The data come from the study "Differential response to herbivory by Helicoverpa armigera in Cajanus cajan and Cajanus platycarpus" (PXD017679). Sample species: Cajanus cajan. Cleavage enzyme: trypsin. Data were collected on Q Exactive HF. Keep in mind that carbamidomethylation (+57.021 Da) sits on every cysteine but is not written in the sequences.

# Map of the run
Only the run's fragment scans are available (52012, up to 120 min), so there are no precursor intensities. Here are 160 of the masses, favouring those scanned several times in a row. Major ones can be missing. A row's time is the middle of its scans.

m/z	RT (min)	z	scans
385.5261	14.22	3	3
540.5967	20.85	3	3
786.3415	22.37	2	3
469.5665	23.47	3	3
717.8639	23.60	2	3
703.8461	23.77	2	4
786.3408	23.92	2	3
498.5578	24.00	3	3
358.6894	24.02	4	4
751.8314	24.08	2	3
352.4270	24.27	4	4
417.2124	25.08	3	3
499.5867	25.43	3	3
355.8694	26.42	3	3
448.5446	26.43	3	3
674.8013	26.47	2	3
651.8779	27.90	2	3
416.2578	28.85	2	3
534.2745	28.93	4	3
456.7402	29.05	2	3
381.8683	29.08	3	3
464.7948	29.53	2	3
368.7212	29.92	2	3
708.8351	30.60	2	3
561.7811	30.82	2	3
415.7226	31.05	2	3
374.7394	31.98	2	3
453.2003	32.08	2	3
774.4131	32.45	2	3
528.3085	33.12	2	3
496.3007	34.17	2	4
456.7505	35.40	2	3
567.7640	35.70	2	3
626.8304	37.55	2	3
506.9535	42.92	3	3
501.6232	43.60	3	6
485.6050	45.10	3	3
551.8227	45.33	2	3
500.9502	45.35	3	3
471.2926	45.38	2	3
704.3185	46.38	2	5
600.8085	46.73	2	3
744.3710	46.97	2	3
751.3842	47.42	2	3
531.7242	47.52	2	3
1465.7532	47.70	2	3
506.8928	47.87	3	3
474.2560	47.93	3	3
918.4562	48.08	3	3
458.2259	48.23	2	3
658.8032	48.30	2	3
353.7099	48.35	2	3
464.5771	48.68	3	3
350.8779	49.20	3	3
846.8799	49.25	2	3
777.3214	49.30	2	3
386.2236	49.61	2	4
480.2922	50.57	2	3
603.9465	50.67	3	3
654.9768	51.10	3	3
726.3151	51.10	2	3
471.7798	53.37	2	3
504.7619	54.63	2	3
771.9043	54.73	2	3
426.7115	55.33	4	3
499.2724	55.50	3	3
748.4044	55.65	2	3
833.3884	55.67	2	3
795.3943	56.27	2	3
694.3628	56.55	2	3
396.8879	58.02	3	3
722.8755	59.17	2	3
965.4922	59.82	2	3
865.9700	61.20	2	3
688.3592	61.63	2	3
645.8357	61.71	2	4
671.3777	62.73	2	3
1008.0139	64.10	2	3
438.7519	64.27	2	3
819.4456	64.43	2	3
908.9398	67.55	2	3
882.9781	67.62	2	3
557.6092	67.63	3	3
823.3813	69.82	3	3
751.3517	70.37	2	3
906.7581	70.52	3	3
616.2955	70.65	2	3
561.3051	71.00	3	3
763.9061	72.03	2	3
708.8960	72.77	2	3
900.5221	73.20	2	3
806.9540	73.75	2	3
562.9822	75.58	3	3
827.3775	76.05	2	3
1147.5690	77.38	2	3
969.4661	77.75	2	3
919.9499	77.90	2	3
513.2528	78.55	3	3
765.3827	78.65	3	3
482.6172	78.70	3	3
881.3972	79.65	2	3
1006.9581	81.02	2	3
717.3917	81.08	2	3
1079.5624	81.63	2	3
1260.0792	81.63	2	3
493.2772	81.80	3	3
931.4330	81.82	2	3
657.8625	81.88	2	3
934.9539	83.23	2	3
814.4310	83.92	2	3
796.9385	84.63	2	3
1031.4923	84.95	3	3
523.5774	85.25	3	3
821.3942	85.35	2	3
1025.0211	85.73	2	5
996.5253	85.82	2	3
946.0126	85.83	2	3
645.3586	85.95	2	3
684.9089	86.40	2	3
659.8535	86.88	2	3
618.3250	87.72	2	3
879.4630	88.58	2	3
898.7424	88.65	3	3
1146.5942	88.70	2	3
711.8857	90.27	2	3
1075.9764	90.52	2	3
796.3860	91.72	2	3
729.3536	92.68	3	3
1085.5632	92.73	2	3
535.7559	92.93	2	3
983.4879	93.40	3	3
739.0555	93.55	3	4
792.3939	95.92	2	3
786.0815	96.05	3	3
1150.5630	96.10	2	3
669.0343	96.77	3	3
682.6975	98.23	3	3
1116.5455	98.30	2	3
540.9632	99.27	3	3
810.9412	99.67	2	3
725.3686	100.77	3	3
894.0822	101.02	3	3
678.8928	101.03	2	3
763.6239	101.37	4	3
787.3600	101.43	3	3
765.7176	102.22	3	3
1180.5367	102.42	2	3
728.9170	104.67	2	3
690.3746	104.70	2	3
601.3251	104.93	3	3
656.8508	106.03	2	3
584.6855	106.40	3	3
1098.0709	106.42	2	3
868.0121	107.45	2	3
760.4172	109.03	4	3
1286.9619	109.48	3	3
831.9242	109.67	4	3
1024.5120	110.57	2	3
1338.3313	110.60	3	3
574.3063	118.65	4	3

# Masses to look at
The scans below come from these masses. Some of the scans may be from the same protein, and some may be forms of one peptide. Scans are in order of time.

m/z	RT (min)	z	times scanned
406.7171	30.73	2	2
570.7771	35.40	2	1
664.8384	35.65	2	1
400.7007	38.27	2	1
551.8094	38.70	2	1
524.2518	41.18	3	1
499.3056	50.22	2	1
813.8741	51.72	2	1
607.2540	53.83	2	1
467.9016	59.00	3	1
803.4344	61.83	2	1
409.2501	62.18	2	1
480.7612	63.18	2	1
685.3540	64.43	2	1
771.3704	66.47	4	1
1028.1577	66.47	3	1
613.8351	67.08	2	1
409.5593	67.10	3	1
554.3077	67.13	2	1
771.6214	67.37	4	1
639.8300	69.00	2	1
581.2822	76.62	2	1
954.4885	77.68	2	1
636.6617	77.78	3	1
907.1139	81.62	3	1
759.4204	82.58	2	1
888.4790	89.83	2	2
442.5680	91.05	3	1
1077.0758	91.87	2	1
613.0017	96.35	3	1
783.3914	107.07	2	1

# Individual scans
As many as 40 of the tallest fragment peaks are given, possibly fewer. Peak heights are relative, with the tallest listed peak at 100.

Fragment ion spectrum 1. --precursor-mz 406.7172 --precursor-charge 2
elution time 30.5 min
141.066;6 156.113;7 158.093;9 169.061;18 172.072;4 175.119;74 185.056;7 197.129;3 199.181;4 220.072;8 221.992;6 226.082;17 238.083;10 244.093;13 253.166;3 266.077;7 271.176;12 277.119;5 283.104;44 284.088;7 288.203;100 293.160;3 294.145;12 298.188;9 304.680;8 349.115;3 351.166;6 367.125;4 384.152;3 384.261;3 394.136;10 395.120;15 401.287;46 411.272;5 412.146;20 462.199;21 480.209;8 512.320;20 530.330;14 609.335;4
Match: unidentified

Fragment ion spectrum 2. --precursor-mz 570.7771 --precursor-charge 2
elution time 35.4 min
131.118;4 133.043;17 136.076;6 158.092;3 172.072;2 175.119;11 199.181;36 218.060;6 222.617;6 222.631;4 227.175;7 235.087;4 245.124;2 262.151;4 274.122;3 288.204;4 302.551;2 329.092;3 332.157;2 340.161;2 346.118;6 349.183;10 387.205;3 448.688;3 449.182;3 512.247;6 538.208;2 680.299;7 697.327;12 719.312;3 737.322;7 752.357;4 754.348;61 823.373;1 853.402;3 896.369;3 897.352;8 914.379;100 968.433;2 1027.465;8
Match: LLCGQGYSSR
Certainty: 0.99
Matched peaks:
- 914.379: y8
- 754.348: y7
- 199.181: a2
- 133.043: immonium C(cam)
- 697.327: y6
- 175.119: y1
- 349.183: y3
- 897.352: y8-NH3
- 1027.465: y9
- 737.322: y7-NH3
- 227.175: b2
- 680.299: y6-NH3
- 346.118: int CGQ
- 218.060: int CG
- 136.076: immonium Y
- 512.247: y4
- 262.151: y2
- 896.369: y8-H2O
- 387.205: b3
- 274.122: int LC
- 158.092: y1-NH3
- 448.688: y8-H2O^2
- 449.182: y8-NH3^2
- 332.157: y3-NH3
- 340.161: y6-H2O^2
- 245.124: y2-NH3

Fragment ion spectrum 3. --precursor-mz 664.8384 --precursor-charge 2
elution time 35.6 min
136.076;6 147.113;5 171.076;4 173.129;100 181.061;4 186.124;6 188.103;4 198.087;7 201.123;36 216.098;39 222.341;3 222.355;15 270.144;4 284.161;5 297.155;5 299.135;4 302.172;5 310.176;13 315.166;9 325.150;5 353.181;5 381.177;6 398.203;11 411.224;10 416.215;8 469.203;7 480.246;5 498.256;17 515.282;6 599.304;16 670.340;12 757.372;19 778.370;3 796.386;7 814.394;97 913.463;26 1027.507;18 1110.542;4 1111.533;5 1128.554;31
Match: TVTNVGSATSTYK
Certainty: 0.99
Matched peaks:
- 173.129: a2
- 814.394: y8
- 216.098: int TN
- 201.123: b2
- 1128.554: y11
- 913.463: y9
- 757.372: y7
- 1027.507: y10
- 498.256: y4
- 599.304: y5
- 310.176: y2
- 670.340: y6
- 398.203: b4-H2O
- 411.224: y3
- 315.166: int VTN
- 416.215: b4
- 796.386: y8-H2O
- 198.087: int TN-H2O
- 136.076: immonium Y
- 515.282: b5
- 147.113: y1
- 297.155: int VTN-H2O
- 302.172: b3
- 480.246: y4-H2O
- 1111.533: y11-NH3
- 284.161: b3-H2O
- 1110.542: y11-H2O
- 188.103: int TN-CO

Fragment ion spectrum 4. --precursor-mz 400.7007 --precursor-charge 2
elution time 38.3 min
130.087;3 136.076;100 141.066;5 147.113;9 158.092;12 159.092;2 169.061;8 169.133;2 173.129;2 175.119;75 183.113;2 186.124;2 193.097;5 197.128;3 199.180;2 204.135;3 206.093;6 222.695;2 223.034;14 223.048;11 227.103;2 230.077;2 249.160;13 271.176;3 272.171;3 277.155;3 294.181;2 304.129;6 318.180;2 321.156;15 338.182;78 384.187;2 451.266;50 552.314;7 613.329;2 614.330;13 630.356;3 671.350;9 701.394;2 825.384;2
Match: no reliable match

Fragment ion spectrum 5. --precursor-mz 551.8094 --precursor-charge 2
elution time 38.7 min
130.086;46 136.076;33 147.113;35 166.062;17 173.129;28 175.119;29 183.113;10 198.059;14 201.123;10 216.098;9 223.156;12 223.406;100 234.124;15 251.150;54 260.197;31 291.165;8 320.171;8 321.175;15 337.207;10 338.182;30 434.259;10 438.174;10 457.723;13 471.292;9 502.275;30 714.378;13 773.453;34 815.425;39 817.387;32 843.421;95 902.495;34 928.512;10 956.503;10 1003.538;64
Match: VTELRDELK
Certainty: 0.99
Matched peaks:
- 843.421: b7
- 1003.538: y8
- 130.086: y1-NH3
- 815.425: a7
- 147.113: y1
- 902.495: y7
- 773.453: y6
- 260.197: y2
- 502.275: y8^2
- 173.129: a2
- 714.378: b6
- 201.123: b2
- 183.113: b2-H2O
- 956.503: b8
- 928.512: a8

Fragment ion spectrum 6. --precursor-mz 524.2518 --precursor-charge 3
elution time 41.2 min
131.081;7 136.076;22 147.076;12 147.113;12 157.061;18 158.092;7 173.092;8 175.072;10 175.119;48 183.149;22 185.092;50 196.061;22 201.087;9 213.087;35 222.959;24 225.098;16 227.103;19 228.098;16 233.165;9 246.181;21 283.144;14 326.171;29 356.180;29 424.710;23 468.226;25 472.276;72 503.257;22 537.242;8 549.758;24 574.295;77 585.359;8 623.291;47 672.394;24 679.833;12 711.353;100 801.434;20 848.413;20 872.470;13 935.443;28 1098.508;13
Match: DPIFYSHHANVDR
Certainty: 0.99
Matched peaks:
- 711.353: y6
- 574.295: y5
- 185.092: a2
- 175.119: y1
- 623.291: y10^2
- 213.087: b2
- 356.180: y6^2
- 326.171: b3
- 935.443: y8
- 468.226: y8^2
- 549.758: y9^2
- 424.710: y7^2
- 136.076: immonium Y
- 503.257: y4
- 848.413: y7
- 225.098: int SH
- 1098.508: y9
- 679.833: y11^2
- 158.092: y1-NH3

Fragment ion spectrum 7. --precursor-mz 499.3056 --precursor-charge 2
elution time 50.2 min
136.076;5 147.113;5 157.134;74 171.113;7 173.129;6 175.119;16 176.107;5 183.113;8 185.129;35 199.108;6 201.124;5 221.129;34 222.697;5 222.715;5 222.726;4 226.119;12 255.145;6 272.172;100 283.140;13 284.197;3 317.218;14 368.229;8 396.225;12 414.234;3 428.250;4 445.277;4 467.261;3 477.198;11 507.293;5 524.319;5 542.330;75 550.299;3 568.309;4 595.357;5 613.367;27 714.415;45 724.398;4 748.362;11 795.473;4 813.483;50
Match: AIVTAPQGLK
Certainty: 0.99
Matched peaks:
- 542.330: y5
- 157.134: a2
- 813.483: y8
- 714.415: y7
- 185.129: b2
- 613.367: y6
- 317.218: y3
- 283.140: int PQG
- 396.225: int PQGL
- 226.119: int PQ
- 183.113: int VT-H2O
- 171.113: int GL
- 173.129: int VT-CO
- 201.124: int VT
- 147.113: y1
- 795.473: y8-H2O
- 445.277: y4
- 428.250: y4-NH3
- 284.197: b3

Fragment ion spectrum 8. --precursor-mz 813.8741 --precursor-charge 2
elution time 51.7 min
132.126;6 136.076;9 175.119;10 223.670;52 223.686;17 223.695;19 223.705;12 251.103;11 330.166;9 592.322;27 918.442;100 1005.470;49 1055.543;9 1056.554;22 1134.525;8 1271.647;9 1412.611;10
Match: LTDYESPGGDAAFQR
Certainty: 0.99
Matched peaks:
- 918.442: y9
- 1005.470: y10
- 592.322: y5
- 1412.611: y13
- 175.119: y1
- 136.076: immonium Y
- 330.166: b3
- 1134.525: y11

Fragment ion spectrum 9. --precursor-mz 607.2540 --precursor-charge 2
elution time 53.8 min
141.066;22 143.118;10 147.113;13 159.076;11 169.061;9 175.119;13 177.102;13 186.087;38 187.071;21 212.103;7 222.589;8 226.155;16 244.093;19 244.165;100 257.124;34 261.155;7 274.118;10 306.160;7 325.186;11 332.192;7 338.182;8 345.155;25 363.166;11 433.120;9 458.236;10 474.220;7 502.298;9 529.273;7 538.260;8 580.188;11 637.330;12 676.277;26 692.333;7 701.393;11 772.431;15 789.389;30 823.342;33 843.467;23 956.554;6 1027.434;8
Match: ADGFFSDDDPK
Certainty: 0.99
Matched peaks:
- 244.165: y2
- 823.342: y7
- 676.277: y6
- 187.071: b2
- 244.093: b3
- 226.155: y2-H2O
- 147.113: y1
- 159.076: a2
- 433.120: int SDDD
- 169.061: b2-H2O
- 1027.434: y9
- 474.220: y4

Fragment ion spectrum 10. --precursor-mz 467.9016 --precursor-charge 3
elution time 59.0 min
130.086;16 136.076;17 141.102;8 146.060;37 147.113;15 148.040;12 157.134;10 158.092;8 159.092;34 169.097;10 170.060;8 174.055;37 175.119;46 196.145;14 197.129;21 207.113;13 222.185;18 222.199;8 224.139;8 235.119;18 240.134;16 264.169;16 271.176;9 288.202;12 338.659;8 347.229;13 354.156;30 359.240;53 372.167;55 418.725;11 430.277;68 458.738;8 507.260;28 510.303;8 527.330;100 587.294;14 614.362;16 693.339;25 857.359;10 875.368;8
Match: SFHPTW(+31.99)SPAAIR
Certainty: 0.85
Alternatives: another sequence or form [0.15]
Matched peaks:
- 527.330: y5
- 430.277: y4
- 372.167: b3
- 359.240: y3
- 175.119: y1
- 159.092: immonium W
- 354.156: b3-H2O
- 507.260: y9-NH3^2
- 235.119: int HP
- 264.169: y5^2
- 240.134: int PAA
- 614.362: y6
- 207.113: a2
- 288.202: y2
- 857.359: b7-H2O
- 169.097: int PA
- 271.176: y2-NH3
- 875.368: b7
- 158.092: y1-NH3
- 141.102: int PA-CO
- 510.303: y5-NH3

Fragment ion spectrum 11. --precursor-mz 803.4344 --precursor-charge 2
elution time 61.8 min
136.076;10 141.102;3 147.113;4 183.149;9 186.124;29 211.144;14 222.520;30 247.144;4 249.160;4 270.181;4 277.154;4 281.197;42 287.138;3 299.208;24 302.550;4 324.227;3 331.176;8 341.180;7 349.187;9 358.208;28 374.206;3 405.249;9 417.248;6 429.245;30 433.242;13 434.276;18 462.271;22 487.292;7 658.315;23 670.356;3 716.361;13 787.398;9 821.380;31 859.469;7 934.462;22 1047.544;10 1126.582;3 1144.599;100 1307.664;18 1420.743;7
Match: GKLYPIIYGGDAPNK
Certainty: 0.99
Matched peaks:
- 1144.599: y11
- 281.197: b3-H2O
- 821.380: y8
- 429.245: y4
- 186.124: b2
- 358.208: y3
- 299.208: b3
- 658.315: y7
- 462.271: b4
- 934.462: y9
- 1307.664: y12
- 434.276: a4
- 211.144: int PI
- 1047.544: y10
- 136.076: immonium Y
- 183.149: int PI-CO
- 405.249: int KLY
- 341.180: y3-NH3
- 487.292: int LYPI
- 1420.743: y13
- 147.113: y1
- 277.154: int LY
- 249.160: int LY-CO
- 324.227: int PII
- 1126.582: y11-H2O
- 374.206: int LYP

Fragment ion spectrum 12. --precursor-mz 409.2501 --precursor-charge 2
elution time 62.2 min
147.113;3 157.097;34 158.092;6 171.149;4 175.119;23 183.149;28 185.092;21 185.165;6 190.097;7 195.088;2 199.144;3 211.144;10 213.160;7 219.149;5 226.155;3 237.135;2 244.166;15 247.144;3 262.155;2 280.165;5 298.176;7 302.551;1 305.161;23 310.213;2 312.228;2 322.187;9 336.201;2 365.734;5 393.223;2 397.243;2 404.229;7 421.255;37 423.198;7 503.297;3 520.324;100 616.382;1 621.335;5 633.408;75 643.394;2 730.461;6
Match: SPIVVFR
Certainty: 0.99
Matched peaks:
- 520.324: y4
- 633.408: y5
- 421.255: y3
- 157.097: a2
- 183.149: int PI-CO
- 305.161: y2-NH3
- 175.119: y1
- 185.092: b2
- 211.144: int PI
- 322.187: y2
- 404.229: y3-NH3
- 213.160: int IV
- 298.176: b3
- 730.461: y6
- 158.092: y1-NH3
- 185.165: int IV-CO
- 365.734: y6^2
- 219.149: int VF-CO
- 280.165: b3-H2O
- 171.149: int VV-CO
- 199.144: int VV
- 247.144: int VF
- 503.297: y4-NH3
- 312.228: int IVV
- 310.213: int PIV
- 397.243: b4
- 616.382: y5-NH3

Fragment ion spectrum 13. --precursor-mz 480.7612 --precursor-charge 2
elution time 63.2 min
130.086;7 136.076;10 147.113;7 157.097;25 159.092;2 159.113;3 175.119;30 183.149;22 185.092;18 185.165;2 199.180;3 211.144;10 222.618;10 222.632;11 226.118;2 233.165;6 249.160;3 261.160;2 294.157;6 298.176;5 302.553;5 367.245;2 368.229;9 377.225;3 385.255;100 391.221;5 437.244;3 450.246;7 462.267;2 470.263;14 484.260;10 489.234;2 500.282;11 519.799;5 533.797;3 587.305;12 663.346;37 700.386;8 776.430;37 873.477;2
Match: SPLYDPLR
Certainty: 0.99
Matched peaks:
- 385.255: y3
- 663.346: y5
- 776.430: y6
- 175.119: y1
- 157.097: a2
- 183.149: int PL-CO
- 185.092: b2
- 500.282: y4
- 211.144: int PL
- 136.076: immonium Y
- 368.229: y3-NH3
- 298.176: b3
- 437.244: y7^2
- 489.234: int PLYD
- 873.477: y7
- 367.245: y3-H2O

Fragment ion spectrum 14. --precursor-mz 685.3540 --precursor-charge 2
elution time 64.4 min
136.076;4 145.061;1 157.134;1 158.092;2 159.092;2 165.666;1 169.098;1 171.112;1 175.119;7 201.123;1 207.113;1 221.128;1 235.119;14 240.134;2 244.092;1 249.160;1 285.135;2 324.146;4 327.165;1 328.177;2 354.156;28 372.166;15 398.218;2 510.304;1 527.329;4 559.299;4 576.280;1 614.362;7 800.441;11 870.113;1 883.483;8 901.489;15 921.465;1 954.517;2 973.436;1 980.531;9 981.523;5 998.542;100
Relative to scan 10, the neutral mass is about 31.99 Da lighter. The peaks in common include that scan's b3, y1, y5 and y6.
Match: SFHPTWSPAAIR
Certainty: 0.99
Matched peaks:
- 998.542: y9
- 354.156: b3-H2O
- 372.166: b3
- 901.489: y8
- 235.119: int HP
- 800.441: y7
- 980.531: y9-H2O
- 883.483: y8-H2O
- 614.362: y6
- 175.119: y1
- 981.523: y9-NH3
- 559.299: y10-H2O^2
- 527.329: y5
- 240.134: int PAA
- 159.092: immonium W
- 158.092: y1-NH3
- 285.135: int FH
- 510.304: y5-NH3
- 207.113: a2
- 169.098: int PA
- 327.165: int SPAA

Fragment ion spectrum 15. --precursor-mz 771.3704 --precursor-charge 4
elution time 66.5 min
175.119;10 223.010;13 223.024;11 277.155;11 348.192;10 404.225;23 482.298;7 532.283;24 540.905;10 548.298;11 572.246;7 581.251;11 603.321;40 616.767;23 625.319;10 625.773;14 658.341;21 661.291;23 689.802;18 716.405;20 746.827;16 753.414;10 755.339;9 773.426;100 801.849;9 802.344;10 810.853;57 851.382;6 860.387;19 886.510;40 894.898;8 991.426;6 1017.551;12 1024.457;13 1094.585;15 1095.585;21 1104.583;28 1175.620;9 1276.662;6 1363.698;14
Match: DVDGHGTHTASTAAGNQVSTASMLGLAQGTAR
Certainty: 0.99
Matched peaks:
- 773.426: y8
- 810.853: b17^2
- 603.321: y6
- 886.510: y9
- 1104.583: y11
- 532.283: y5
- 616.767: b13-H2O^2
- 404.225: y4
- 661.291: b14^2
- 716.405: y7
- 860.387: b18^2
- 689.802: b15^2
- 746.827: b16^2
- 1363.698: y14
- 625.773: b13^2
- 1024.457: b22-H2O^2
- 1017.551: y10
- 581.251: b12-H2O^2
- 540.905: b17^3
- 175.119: y1
- 802.344: b17-NH3^2
- 1175.620: y12
- 801.849: b17-H2O^2
- 894.898: b19-H2O^2
- 991.426: b10
- 851.382: b18-H2O^2
- 1276.662: y13

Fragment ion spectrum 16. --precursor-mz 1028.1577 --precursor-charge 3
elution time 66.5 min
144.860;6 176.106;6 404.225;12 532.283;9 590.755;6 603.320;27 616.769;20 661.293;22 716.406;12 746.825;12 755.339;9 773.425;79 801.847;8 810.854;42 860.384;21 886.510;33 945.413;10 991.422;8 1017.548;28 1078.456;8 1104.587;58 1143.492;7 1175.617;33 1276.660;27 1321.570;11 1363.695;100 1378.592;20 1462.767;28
Same neutral mass as scan 15, in a different charge state and at about the same time. The peaks in common include that scan's y7, y8, y9, y10, y11, y12, y13 and y14.
Match: DVDGHGTHTASTAAGNQVSTASMLGLAQGTAR
Certainty: 0.99
Matched peaks:
- 1363.695: y14
- 773.425: y8
- 1104.587: y11
- 810.854: b17^2
- 886.510: y9
- 1175.617: y12
- 1017.548: y10
- 1462.767: y15
- 1276.660: y13
- 603.320: y6
- 661.293: b14^2
- 860.384: b18^2
- 616.769: b13-H2O^2
- 1378.592: b15
- 716.406: y7
- 404.225: y4
- 746.825: b16^2
- 1321.570: b14
- 945.413: b20-H2O^2
- 532.283: y5
- 801.847: b17-H2O^2
- 1078.456: b11
- 991.422: b10

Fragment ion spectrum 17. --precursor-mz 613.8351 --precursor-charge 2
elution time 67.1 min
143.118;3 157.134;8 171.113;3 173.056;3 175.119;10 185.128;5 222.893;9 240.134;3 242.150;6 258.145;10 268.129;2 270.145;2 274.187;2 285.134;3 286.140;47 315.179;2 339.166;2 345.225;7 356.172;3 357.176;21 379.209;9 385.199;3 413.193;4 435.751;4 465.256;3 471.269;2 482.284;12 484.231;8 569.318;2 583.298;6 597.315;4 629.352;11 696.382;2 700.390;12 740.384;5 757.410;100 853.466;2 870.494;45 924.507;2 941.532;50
Match: DGIAIGAFHAVR
Certainty: 0.99
Matched peaks:
- 757.410: y7
- 941.532: y9
- 286.140: b3
- 870.494: y8
- 357.176: b4
- 700.390: y6
- 482.284: y4
- 629.352: y5
- 175.119: y1
- 258.145: a3
- 379.209: y7^2
- 157.134: int IA-CO
- 345.225: y3
- 242.150: int GIA
- 740.384: y7-NH3
- 185.128: int IA
- 435.751: y8^2
- 413.193: int GAFH
- 171.113: int GI
- 465.256: y4-NH3
- 173.056: b2
- 143.118: int GI-CO
- 356.172: int AFH
- 285.134: int FH
- 853.466: y8-NH3
- 274.187: y2
- 924.507: y9-NH3
- 268.129: b3-H2O
- 471.269: y9^2
- 339.166: b4-H2O

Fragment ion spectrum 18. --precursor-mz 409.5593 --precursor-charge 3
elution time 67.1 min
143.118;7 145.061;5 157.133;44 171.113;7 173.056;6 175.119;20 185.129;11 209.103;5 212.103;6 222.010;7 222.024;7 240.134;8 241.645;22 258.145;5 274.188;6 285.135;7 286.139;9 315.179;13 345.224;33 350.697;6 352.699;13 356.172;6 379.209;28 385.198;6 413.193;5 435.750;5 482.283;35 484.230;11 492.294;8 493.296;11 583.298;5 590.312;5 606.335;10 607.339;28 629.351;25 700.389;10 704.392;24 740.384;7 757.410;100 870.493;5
The same neutral mass as scan 17, at another charge and at about the same time. Recurring here: that scan's y3, y4, y5, y6, y7, y7^2, y8 and y8^2.
Match: DGIAIGAFHAVR
Certainty: 0.99
Matched peaks:
- 757.410: y7
- 157.133: int IA-CO
- 482.283: y4
- 345.224: y3
- 379.209: y7^2
- 629.351: y5
- 241.645: y4^2
- 175.119: y1
- 315.179: y5^2
- 185.129: int IA
- 700.389: y6
- 286.139: b3
- 171.113: int GI
- 143.118: int GI-CO
- 285.135: int FH
- 740.384: y7-NH3
- 274.188: y2
- 350.697: y6^2
- 356.172: int AFH
- 173.056: b2
- 870.493: y8
- 258.145: a3
- 413.193: int GAFH
- 145.061: a2
- 209.103: int HA
- 435.750: y8^2

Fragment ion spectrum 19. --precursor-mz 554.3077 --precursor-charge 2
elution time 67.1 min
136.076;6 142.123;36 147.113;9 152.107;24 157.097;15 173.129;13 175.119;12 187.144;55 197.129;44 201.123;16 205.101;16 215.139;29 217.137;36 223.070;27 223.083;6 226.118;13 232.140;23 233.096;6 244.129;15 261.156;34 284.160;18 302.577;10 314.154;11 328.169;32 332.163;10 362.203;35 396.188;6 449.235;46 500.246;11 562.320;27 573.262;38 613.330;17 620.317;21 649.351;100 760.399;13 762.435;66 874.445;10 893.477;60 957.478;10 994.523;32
Match: LTMLSLSTNK
Certainty: 0.99
Matched peaks:
- 649.351: y6
- 762.435: y7
- 893.477: y8
- 187.144: a2
- 449.235: y4
- 197.129: b2-H2O
- 362.203: y3
- 261.156: y2
- 328.169: b3-H2O
- 994.523: y9
- 215.139: b2
- 562.320: y5
- 201.123: int LS
- 205.101: int TM-CO
- 244.129: y2-NH3
- 173.129: int LS-CO
- 314.154: int MLS-H2O
- 332.163: int MLS
- 147.113: y1
- 233.096: int TM

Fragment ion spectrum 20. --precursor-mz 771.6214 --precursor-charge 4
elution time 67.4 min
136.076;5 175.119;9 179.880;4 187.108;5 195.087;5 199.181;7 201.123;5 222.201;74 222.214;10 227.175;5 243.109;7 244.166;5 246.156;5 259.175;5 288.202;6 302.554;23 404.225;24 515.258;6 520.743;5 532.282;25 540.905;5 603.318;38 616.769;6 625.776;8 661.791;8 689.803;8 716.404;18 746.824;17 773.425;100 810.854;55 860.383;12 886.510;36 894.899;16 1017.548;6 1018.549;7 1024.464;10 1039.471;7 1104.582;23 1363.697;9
Match: DVDGHGTHTASTAAGNQVSTASMLGLAQGTAR at M+1
Certainty: 0.90
Matched peaks:
- 773.425: y8
- 810.854: b17^2
- 603.318: y6
- 886.510: y9
- 532.282: y5
- 404.225: y4
- 1104.582: y11
- 716.404: y7
- 746.824: b16^2
- 894.899: b19-H2O^2
- 860.383: b18^2
- 1024.464: b22-H2O^2
- 1363.697: y14
- 175.119: y1
- 625.776: b13^2
- 689.803: b15^2
- 1018.549: y10 isotope
- 243.109: int NQ
- 1017.548: y10
- 616.769: b13-H2O^2
- 515.258: y5-NH3
- 540.905: b17^3
- 195.087: int GH
- 187.108: a2
- 246.156: y2

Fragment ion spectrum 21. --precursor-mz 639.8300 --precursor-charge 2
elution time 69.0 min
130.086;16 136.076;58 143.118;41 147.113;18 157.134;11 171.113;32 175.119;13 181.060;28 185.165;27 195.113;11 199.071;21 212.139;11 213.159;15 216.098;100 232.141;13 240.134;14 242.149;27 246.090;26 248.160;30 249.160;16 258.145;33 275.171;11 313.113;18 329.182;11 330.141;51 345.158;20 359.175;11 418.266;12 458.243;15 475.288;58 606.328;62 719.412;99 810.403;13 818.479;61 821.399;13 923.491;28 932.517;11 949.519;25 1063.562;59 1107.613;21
Match: SQNMVLMGGLTK
Certainty: 0.99
Matched peaks:
- 216.098: b2
- 719.412: y7
- 606.328: y6
- 818.479: y8
- 1063.562: y10
- 475.288: y5
- 330.141: b3
- 143.118: int GL-CO
- 171.113: int GL
- 248.160: y2
- 185.165: int VL-CO
- 246.090: int NM
- 949.519: y9
- 199.071: b2-NH3
- 345.158: int NMV
- 147.113: y1
- 313.113: b3-NH3
- 130.086: y1-NH3
- 213.159: int VL
- 458.243: int NMVL
- 418.266: y4
- 359.175: int LMGG
- 329.182: int GGLT

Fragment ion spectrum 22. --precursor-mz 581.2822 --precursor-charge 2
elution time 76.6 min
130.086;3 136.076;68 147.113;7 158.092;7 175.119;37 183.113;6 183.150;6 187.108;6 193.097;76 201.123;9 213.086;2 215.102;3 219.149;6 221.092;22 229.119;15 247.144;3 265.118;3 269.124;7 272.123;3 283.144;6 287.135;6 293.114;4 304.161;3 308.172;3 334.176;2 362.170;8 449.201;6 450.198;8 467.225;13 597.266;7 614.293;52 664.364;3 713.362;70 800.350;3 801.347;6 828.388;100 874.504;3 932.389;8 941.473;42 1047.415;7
Match: GYIDVFYER
Certainty: 0.99
Matched peaks:
- 828.388: y6
- 193.097: a2
- 713.362: y5
- 136.076: immonium Y
- 614.293: y4
- 941.473: y7
- 175.119: y1
- 221.092: b2
- 229.119: int ID
- 467.225: y3
- 201.123: int ID-CO
- 450.198: y3-NH3
- 362.170: int DVF
- 158.092: y1-NH3
- 597.266: y4-NH3
- 287.135: y2-NH3
- 449.201: b4
- 187.108: int DV-CO
- 219.149: int VF-CO
- 293.114: int YE
- 215.102: int DV
- 304.161: y2
- 247.144: int VF
- 265.118: int YE-CO
- 334.176: b3

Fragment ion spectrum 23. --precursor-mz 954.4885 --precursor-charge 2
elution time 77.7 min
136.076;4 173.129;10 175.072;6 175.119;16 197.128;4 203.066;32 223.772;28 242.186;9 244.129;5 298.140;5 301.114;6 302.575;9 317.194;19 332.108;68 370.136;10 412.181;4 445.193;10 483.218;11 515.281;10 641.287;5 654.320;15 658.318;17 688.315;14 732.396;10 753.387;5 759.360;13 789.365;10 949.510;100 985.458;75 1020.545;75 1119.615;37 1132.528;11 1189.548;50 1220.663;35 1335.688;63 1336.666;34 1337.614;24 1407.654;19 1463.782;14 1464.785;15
Match: SDEIKDTVAPVVASFSSR
Certainty: 0.99
Matched peaks:
- 949.510: y9
- 1020.545: y10
- 332.108: b3
- 1335.688: y13
- 1119.615: y11
- 1220.663: y12
- 203.066: b2
- 175.119: y1
- 654.320: y6
- 1464.785: y14 isotope
- 1463.782: y14
- 688.315: b6
- 445.193: b4
- 732.396: y14^2
- 789.365: b7
- 242.186: int IK
- 175.072: a2
- 753.387: y7
- 244.129: int KD
- 197.128: int PV
Probably co-isolated: SIDGGAAFGFPETPEDAAR, charge 2, m/z 954.44; its peaks: y3 317.194, y6 658.318, y7 759.360, y9 985.458, y10 1132.528, y11 1189.548, y13 1407.654

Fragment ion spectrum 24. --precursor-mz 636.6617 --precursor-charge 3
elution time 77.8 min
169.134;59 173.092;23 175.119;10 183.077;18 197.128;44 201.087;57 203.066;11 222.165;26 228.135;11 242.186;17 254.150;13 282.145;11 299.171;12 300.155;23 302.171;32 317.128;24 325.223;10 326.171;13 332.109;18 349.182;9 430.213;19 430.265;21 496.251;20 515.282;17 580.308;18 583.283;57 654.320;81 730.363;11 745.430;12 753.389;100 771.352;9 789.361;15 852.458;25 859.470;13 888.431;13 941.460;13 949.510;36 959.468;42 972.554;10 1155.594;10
The same neutral mass as scan 23, at another charge and at about the same time. Recurring here: that scan's b2, b3, b7, y1, y6, y7 and y9.
Match: SDEIKDTVAPVVASFSSR
Certainty: 0.99
Matched peaks:
- 753.389: y7
- 654.320: y6
- 169.134: int PV-CO
- 583.283: y5
- 197.128: int PV
- 959.468: b9
- 949.510: y9
- 852.458: y8
- 496.251: y4
- 332.109: b3
- 242.186: int IK
- 789.361: b7
- 941.460: b9-H2O
- 888.431: b8
- 203.066: b2
- 175.119: y1
- 1155.594: b11
- 771.352: b7-H2O
- 349.182: y3

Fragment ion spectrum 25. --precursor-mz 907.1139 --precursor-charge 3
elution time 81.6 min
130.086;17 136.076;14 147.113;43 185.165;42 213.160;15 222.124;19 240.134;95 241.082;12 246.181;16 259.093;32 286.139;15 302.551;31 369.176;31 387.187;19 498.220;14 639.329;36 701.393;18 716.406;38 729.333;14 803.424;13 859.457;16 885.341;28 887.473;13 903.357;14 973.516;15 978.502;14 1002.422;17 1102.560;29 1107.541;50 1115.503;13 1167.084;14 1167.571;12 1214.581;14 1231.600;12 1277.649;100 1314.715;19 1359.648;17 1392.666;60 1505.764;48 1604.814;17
Match: EKEEEEEVLVIDGIEFDRNEAVK
Certainty: 0.99
Matched peaks:
- 1277.649: y11
- 240.134: b2-H2O
- 1392.666: y12
- 1107.541: y9
- 1505.764: y13
- 147.113: y1
- 185.165: int VL-CO
- 716.406: y6
- 639.329: y11^2
- 259.093: int EE
- 369.176: b3-H2O
- 1102.560: y19^2
- 885.341: b7-H2O
- 387.187: b3
- 130.086: y1-NH3
- 1604.814: y14
- 1002.422: b8
- 859.457: y15^2
- 246.181: y2
- 973.516: y17^2
- 213.160: int VL
- 286.139: int IDG
- 1214.581: b10
- 978.502: y8
- 498.220: b4-H2O
- 903.357: b7
- 1167.084: y20^2
- 1115.503: b9
- 241.082: int EE-H2O
- 1231.600: y21^2

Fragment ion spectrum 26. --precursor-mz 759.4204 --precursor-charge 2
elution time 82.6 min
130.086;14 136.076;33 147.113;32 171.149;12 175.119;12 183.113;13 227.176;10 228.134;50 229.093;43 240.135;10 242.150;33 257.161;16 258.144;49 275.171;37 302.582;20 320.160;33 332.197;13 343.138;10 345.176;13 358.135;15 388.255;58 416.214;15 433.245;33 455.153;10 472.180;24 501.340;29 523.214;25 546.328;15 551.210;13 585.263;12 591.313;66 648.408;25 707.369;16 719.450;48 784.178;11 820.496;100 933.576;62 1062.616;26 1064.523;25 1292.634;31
Match: INNNEITAFIIQK
Certainty: 0.99
Matched peaks:
- 820.496: y7
- 933.576: y8
- 388.255: y3
- 228.134: b2
- 258.144: y2-NH3
- 719.450: y6
- 229.093: int NN
- 275.171: y2
- 433.245: int ITAF
- 320.160: int TAF
- 242.150: int IQ
- 147.113: y1
- 501.340: y4
- 1062.616: y9
- 648.408: y5
- 472.180: int NNNE
- 257.161: y2-H2O
- 358.135: int NNE
- 130.086: y1-NH3
- 332.197: int AFI
- 585.263: b5
- 227.176: int II
- 343.138: int NNN

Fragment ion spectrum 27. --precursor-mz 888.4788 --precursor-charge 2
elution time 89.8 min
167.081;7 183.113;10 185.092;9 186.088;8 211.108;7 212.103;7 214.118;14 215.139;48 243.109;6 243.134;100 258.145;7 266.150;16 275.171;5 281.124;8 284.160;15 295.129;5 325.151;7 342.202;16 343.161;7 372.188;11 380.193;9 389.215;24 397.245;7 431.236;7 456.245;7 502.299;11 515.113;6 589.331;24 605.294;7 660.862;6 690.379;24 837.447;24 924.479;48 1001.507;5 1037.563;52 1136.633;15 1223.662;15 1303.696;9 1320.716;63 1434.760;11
Match: IEVNPSVLSFTSLNQK
Certainty: 0.99
Matched peaks:
- 243.134: b2
- 1320.716: y12
- 1037.563: y9
- 924.479: y8
- 215.139: a2
- 690.379: y6
- 389.215: y3
- 837.447: y7
- 589.331: y5
- 342.202: b3
- 266.150: int PSV-H2O
- 1136.633: y10
- 284.160: int PSV
- 1223.662: y11
- 214.118: int VN
- 502.299: y4
- 1434.760: y13
- 372.188: y3-NH3
- 1303.696: y12-NH3
- 185.092: int PS
- 167.081: int PS-H2O
- 258.145: y2-NH3
- 456.245: b4
- 397.245: int PSVL
- 325.151: int EVN-H2O
- 343.161: int EVN
- 212.103: int NP
- 660.862: y12^2
- 243.109: int NQ
- 275.171: y2

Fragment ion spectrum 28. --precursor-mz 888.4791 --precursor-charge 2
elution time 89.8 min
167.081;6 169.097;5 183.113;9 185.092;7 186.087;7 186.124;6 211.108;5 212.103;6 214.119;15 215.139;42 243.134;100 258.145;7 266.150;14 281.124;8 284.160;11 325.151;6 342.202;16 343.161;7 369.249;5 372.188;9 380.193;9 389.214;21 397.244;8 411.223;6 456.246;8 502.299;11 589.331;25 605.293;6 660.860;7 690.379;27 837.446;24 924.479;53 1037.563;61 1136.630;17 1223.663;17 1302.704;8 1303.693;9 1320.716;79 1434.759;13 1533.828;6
The same precursor as scan 27 and at about the same time. Shared peaks include that scan's y7, y8, y9, y10, y11, y12, y12^2 and y13.
Match: IEVNPSVLSFTSLNQK
Certainty: 0.99
Matched peaks:
- 243.134: b2
- 1320.716: y12
- 1037.563: y9
- 924.479: y8
- 215.139: a2
- 690.379: y6
- 589.331: y5
- 837.446: y7
- 389.214: y3
- 1223.663: y11
- 1136.630: y10
- 342.202: b3
- 214.119: int VN
- 266.150: int PSV-H2O
- 1434.759: y13
- 284.160: int PSV
- 502.299: y4
- 372.188: y3-NH3
- 1303.693: y12-NH3
- 1302.704: y12-H2O
- 456.246: b4
- 397.244: int PSVL
- 185.092: int PS
- 343.161: int EVN
- 258.145: y2-NH3
- 660.860: y12^2
- 186.124: int VN-CO
- 325.151: int EVN-H2O
- 212.103: int NP
- 167.081: int PS-H2O
- 1533.828: y14

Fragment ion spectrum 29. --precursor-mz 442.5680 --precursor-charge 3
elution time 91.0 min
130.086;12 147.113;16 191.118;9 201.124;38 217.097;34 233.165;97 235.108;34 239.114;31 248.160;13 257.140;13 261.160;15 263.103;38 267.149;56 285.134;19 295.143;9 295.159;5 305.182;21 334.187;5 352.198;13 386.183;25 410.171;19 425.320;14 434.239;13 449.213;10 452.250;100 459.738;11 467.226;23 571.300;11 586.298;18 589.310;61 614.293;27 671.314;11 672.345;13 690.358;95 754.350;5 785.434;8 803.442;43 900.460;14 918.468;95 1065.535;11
Match: LFFDITHFGTK
Certainty: 0.99
Matched peaks:
- 452.250: y4
- 233.165: a2
- 918.468: y8
- 690.358: y6
- 589.310: y5
- 267.149: int FF-CO
- 803.442: y7
- 263.103: int FD
- 235.108: int FD-CO
- 239.114: int TH
- 386.183: int THF
- 467.226: int DITH
- 305.182: y3
- 285.134: int HF
- 410.171: int FFD
- 147.113: y1
- 261.160: b2
- 900.460: y8-H2O
- 352.198: int ITH
- 434.239: y4-H2O
- 257.140: int HF-CO
- 248.160: y2
- 672.345: y6-H2O
- 130.086: y1-NH3
- 1065.535: y9
- 459.738: y8^2
- 571.300: y5-H2O
- 295.143: int FF
- 785.434: y7-H2O
- 295.159: y5^2
- 334.187: int ITH-H2O

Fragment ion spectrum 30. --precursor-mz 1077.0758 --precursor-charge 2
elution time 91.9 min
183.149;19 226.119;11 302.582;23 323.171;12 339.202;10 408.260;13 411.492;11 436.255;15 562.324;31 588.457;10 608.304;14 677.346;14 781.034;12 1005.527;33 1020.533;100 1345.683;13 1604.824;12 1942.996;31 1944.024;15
Match: LPPQIGDLSNLNTLDLSTNK
Certainty: 0.90
Matched peaks:
- 1020.533: y19^2
- 1005.527: y9
- 1942.996: y18
- 562.324: y5
- 183.149: a2
- 436.255: b4
- 608.304: y11-NH3^2
- 677.346: y6
- 408.260: a4
- 1604.824: y15
- 323.171: int PPQ
- 226.119: int PQ
- 339.202: int PQI

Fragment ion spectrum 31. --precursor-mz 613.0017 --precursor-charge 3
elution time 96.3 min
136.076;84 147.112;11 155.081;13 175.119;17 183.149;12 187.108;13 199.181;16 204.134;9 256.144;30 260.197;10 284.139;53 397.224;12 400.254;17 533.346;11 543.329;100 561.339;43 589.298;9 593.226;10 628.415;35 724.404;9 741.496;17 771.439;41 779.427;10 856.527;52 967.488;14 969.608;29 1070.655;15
Match: KLGYVYQDVDIPWLK
Certainty: 0.99
Matched peaks:
- 543.329: y4
- 136.076: immonium Y
- 284.139: int PW
- 561.339: b5
- 771.439: y6
- 256.144: int PW-CO
- 967.488: b8
- 397.224: int IPW
- 533.346: a5
- 147.112: y1
- 260.197: y2
- 724.404: b6

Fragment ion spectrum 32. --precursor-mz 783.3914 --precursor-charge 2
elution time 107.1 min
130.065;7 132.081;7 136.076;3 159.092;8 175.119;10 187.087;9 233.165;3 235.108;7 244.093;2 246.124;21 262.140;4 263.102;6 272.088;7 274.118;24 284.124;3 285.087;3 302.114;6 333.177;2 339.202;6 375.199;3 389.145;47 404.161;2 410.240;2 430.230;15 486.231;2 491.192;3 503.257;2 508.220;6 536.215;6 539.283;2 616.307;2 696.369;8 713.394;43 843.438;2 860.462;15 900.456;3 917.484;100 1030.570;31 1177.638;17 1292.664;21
Match: SWDFIGFPLQAER
Certainty: 0.99
Matched peaks:
- 917.484: y8
- 389.145: b3
- 713.394: y6
- 1030.570: y9
- 274.118: b2
- 246.124: a2
- 1292.664: y11
- 1177.638: y10
- 860.462: y7
- 175.119: y1
- 159.092: immonium W
- 696.369: y6-NH3
- 235.108: int DF-CO
- 508.220: a4
- 536.215: b4
- 302.114: int WD
- 263.102: int DF
- 339.202: int PLQ
- 375.199: y3
- 900.456: y8-NH3
- 539.283: int PLQAE
- 503.257: y4
- 486.231: y4-NH3
- 410.240: int PLQA
- 843.438: y7-NH3

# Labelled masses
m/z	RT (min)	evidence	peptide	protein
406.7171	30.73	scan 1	unassigned	-
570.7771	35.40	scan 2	LLCGQGYSSR	Cucumisin (A0A151QQD5)
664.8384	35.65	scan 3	TVTNVGSATSTYK	Cucumisin (A0A151QQD5)
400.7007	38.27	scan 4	unassigned	-
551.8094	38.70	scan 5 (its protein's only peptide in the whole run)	VTELRDELK	Apoptotic chromatin condensation inducer in the nucleus (A0A151U949) (rests on one peptide)
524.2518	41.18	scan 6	DPIFYSHHANVDR	Tyrosinase copper-binding domain-containing protein (A0A151R8K1)
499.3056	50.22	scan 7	AIVTAPQGLK	Cucumisin (A0A151QQD5)
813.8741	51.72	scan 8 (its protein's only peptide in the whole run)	LTDYESPGGDAAFQR	non-specific serine/threonine protein kinase (A0A151S3D2) (rests on one peptide)
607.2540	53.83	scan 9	ADGFFSDDDPK	Cucumisin (A0A151QQD5)
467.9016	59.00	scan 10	SFHPTW(+31.99)SPAAIR	Cucumisin (A0A151QQD5)
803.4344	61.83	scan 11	GKLYPIIYGGDAPNK	Cucumisin (A0A151QQD5)
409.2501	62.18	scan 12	SPIVVFR	Cucumisin (A0A151QQD5)
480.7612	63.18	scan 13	SPLYDPLR	Tyrosinase copper-binding domain-containing protein (A0A151R8K1) (or a close relative)
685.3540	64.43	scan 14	SFHPTWSPAAIR	Cucumisin (A0A151QQD5)
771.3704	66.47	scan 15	DVDGHGTHTASTAAGNQVSTASMLGLAQGTAR	Cucumisin (A0A151QQD5)
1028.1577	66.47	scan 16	DVDGHGTHTASTAAGNQVSTASMLGLAQGTAR	Cucumisin (A0A151QQD5)
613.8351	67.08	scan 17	DGIAIGAFHAVR	Cucumisin (A0A151QQD5)
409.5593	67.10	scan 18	DGIAIGAFHAVR	Cucumisin (A0A151QQD5)
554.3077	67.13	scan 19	LTMLSLSTNK	non-specific serine/threonine protein kinase (A0A151S5Z6)
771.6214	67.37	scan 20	DVDGHGTHTASTAAGNQVSTASMLGLAQGTAR at M+1	Cucumisin (A0A151QQD5)
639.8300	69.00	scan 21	SQNMVLMGGLTK	ndhF
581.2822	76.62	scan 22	GYIDVFYER	ndhF
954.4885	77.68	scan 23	SDEIKDTVAPVVASFSSR	Cucumisin (A0A151QQD5)
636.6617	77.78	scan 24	SDEIKDTVAPVVASFSSR	Cucumisin (A0A151QQD5)
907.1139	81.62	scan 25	EKEEEEEVLVIDGIEFDRNEAVK	Tyrosinase copper-binding domain-containing protein (A0A151R8K1)
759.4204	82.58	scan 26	INNNEITAFIIQK	ndhF
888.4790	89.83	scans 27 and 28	IEVNPSVLSFTSLNQK	Cucumisin (A0A151QQD5)
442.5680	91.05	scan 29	LFFDITHFGTK	ndhF
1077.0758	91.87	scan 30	LPPQIGDLSNLNTLDLSTNK	non-specific serine/threonine protein kinase (A0A151S5Z6)
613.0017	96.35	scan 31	KLGYVYQDVDIPWLK	Tyrosinase copper-binding domain-containing protein (A0A151R8K1)
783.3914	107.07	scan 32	SWDFIGFPLQAER	Cucumisin (A0A151QQD5)

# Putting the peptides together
- Scans 2, 3, 7, 9, 10, 11, 12, 14, 15, 16, 17, 18, 20, 23, 24, 27, 28 and 32: 12 peptides of Cucumisin (KK1_046791, A0A151QQD5). These scans cover residues 102-114, 172-182, 186-217, 272-283, 346-360, 450-467, 532-543, 592-601, 647-685 and 716-722 of its 724 residues.
- Scans 6, 13, 25 and 31: 4 peptides of Tyrosinase copper-binding domain-containing protein (KK1_039853, A0A151R8K1). These scans cover residues 268-275, 378-390, 438-452 and 497-519 of its 605 residues. 1 of the peptides could also come from a close relative.
- Scans 19 and 30: 2 peptides of non-specific serine/threonine protein kinase (KK1_028015, A0A151S5Z6). These scans cover residues 10-29 and 116-125 of its 500 residues.
- Scans 21, 22, 26 and 29: 4 peptides of NAD(P)H-quinone oxidoreductase subunit 5, chloroplastic (ndhF, A0A1S5RW58). These scans cover residues 378-389, 500-512, 528-538 and 670-678 of its 749 residues.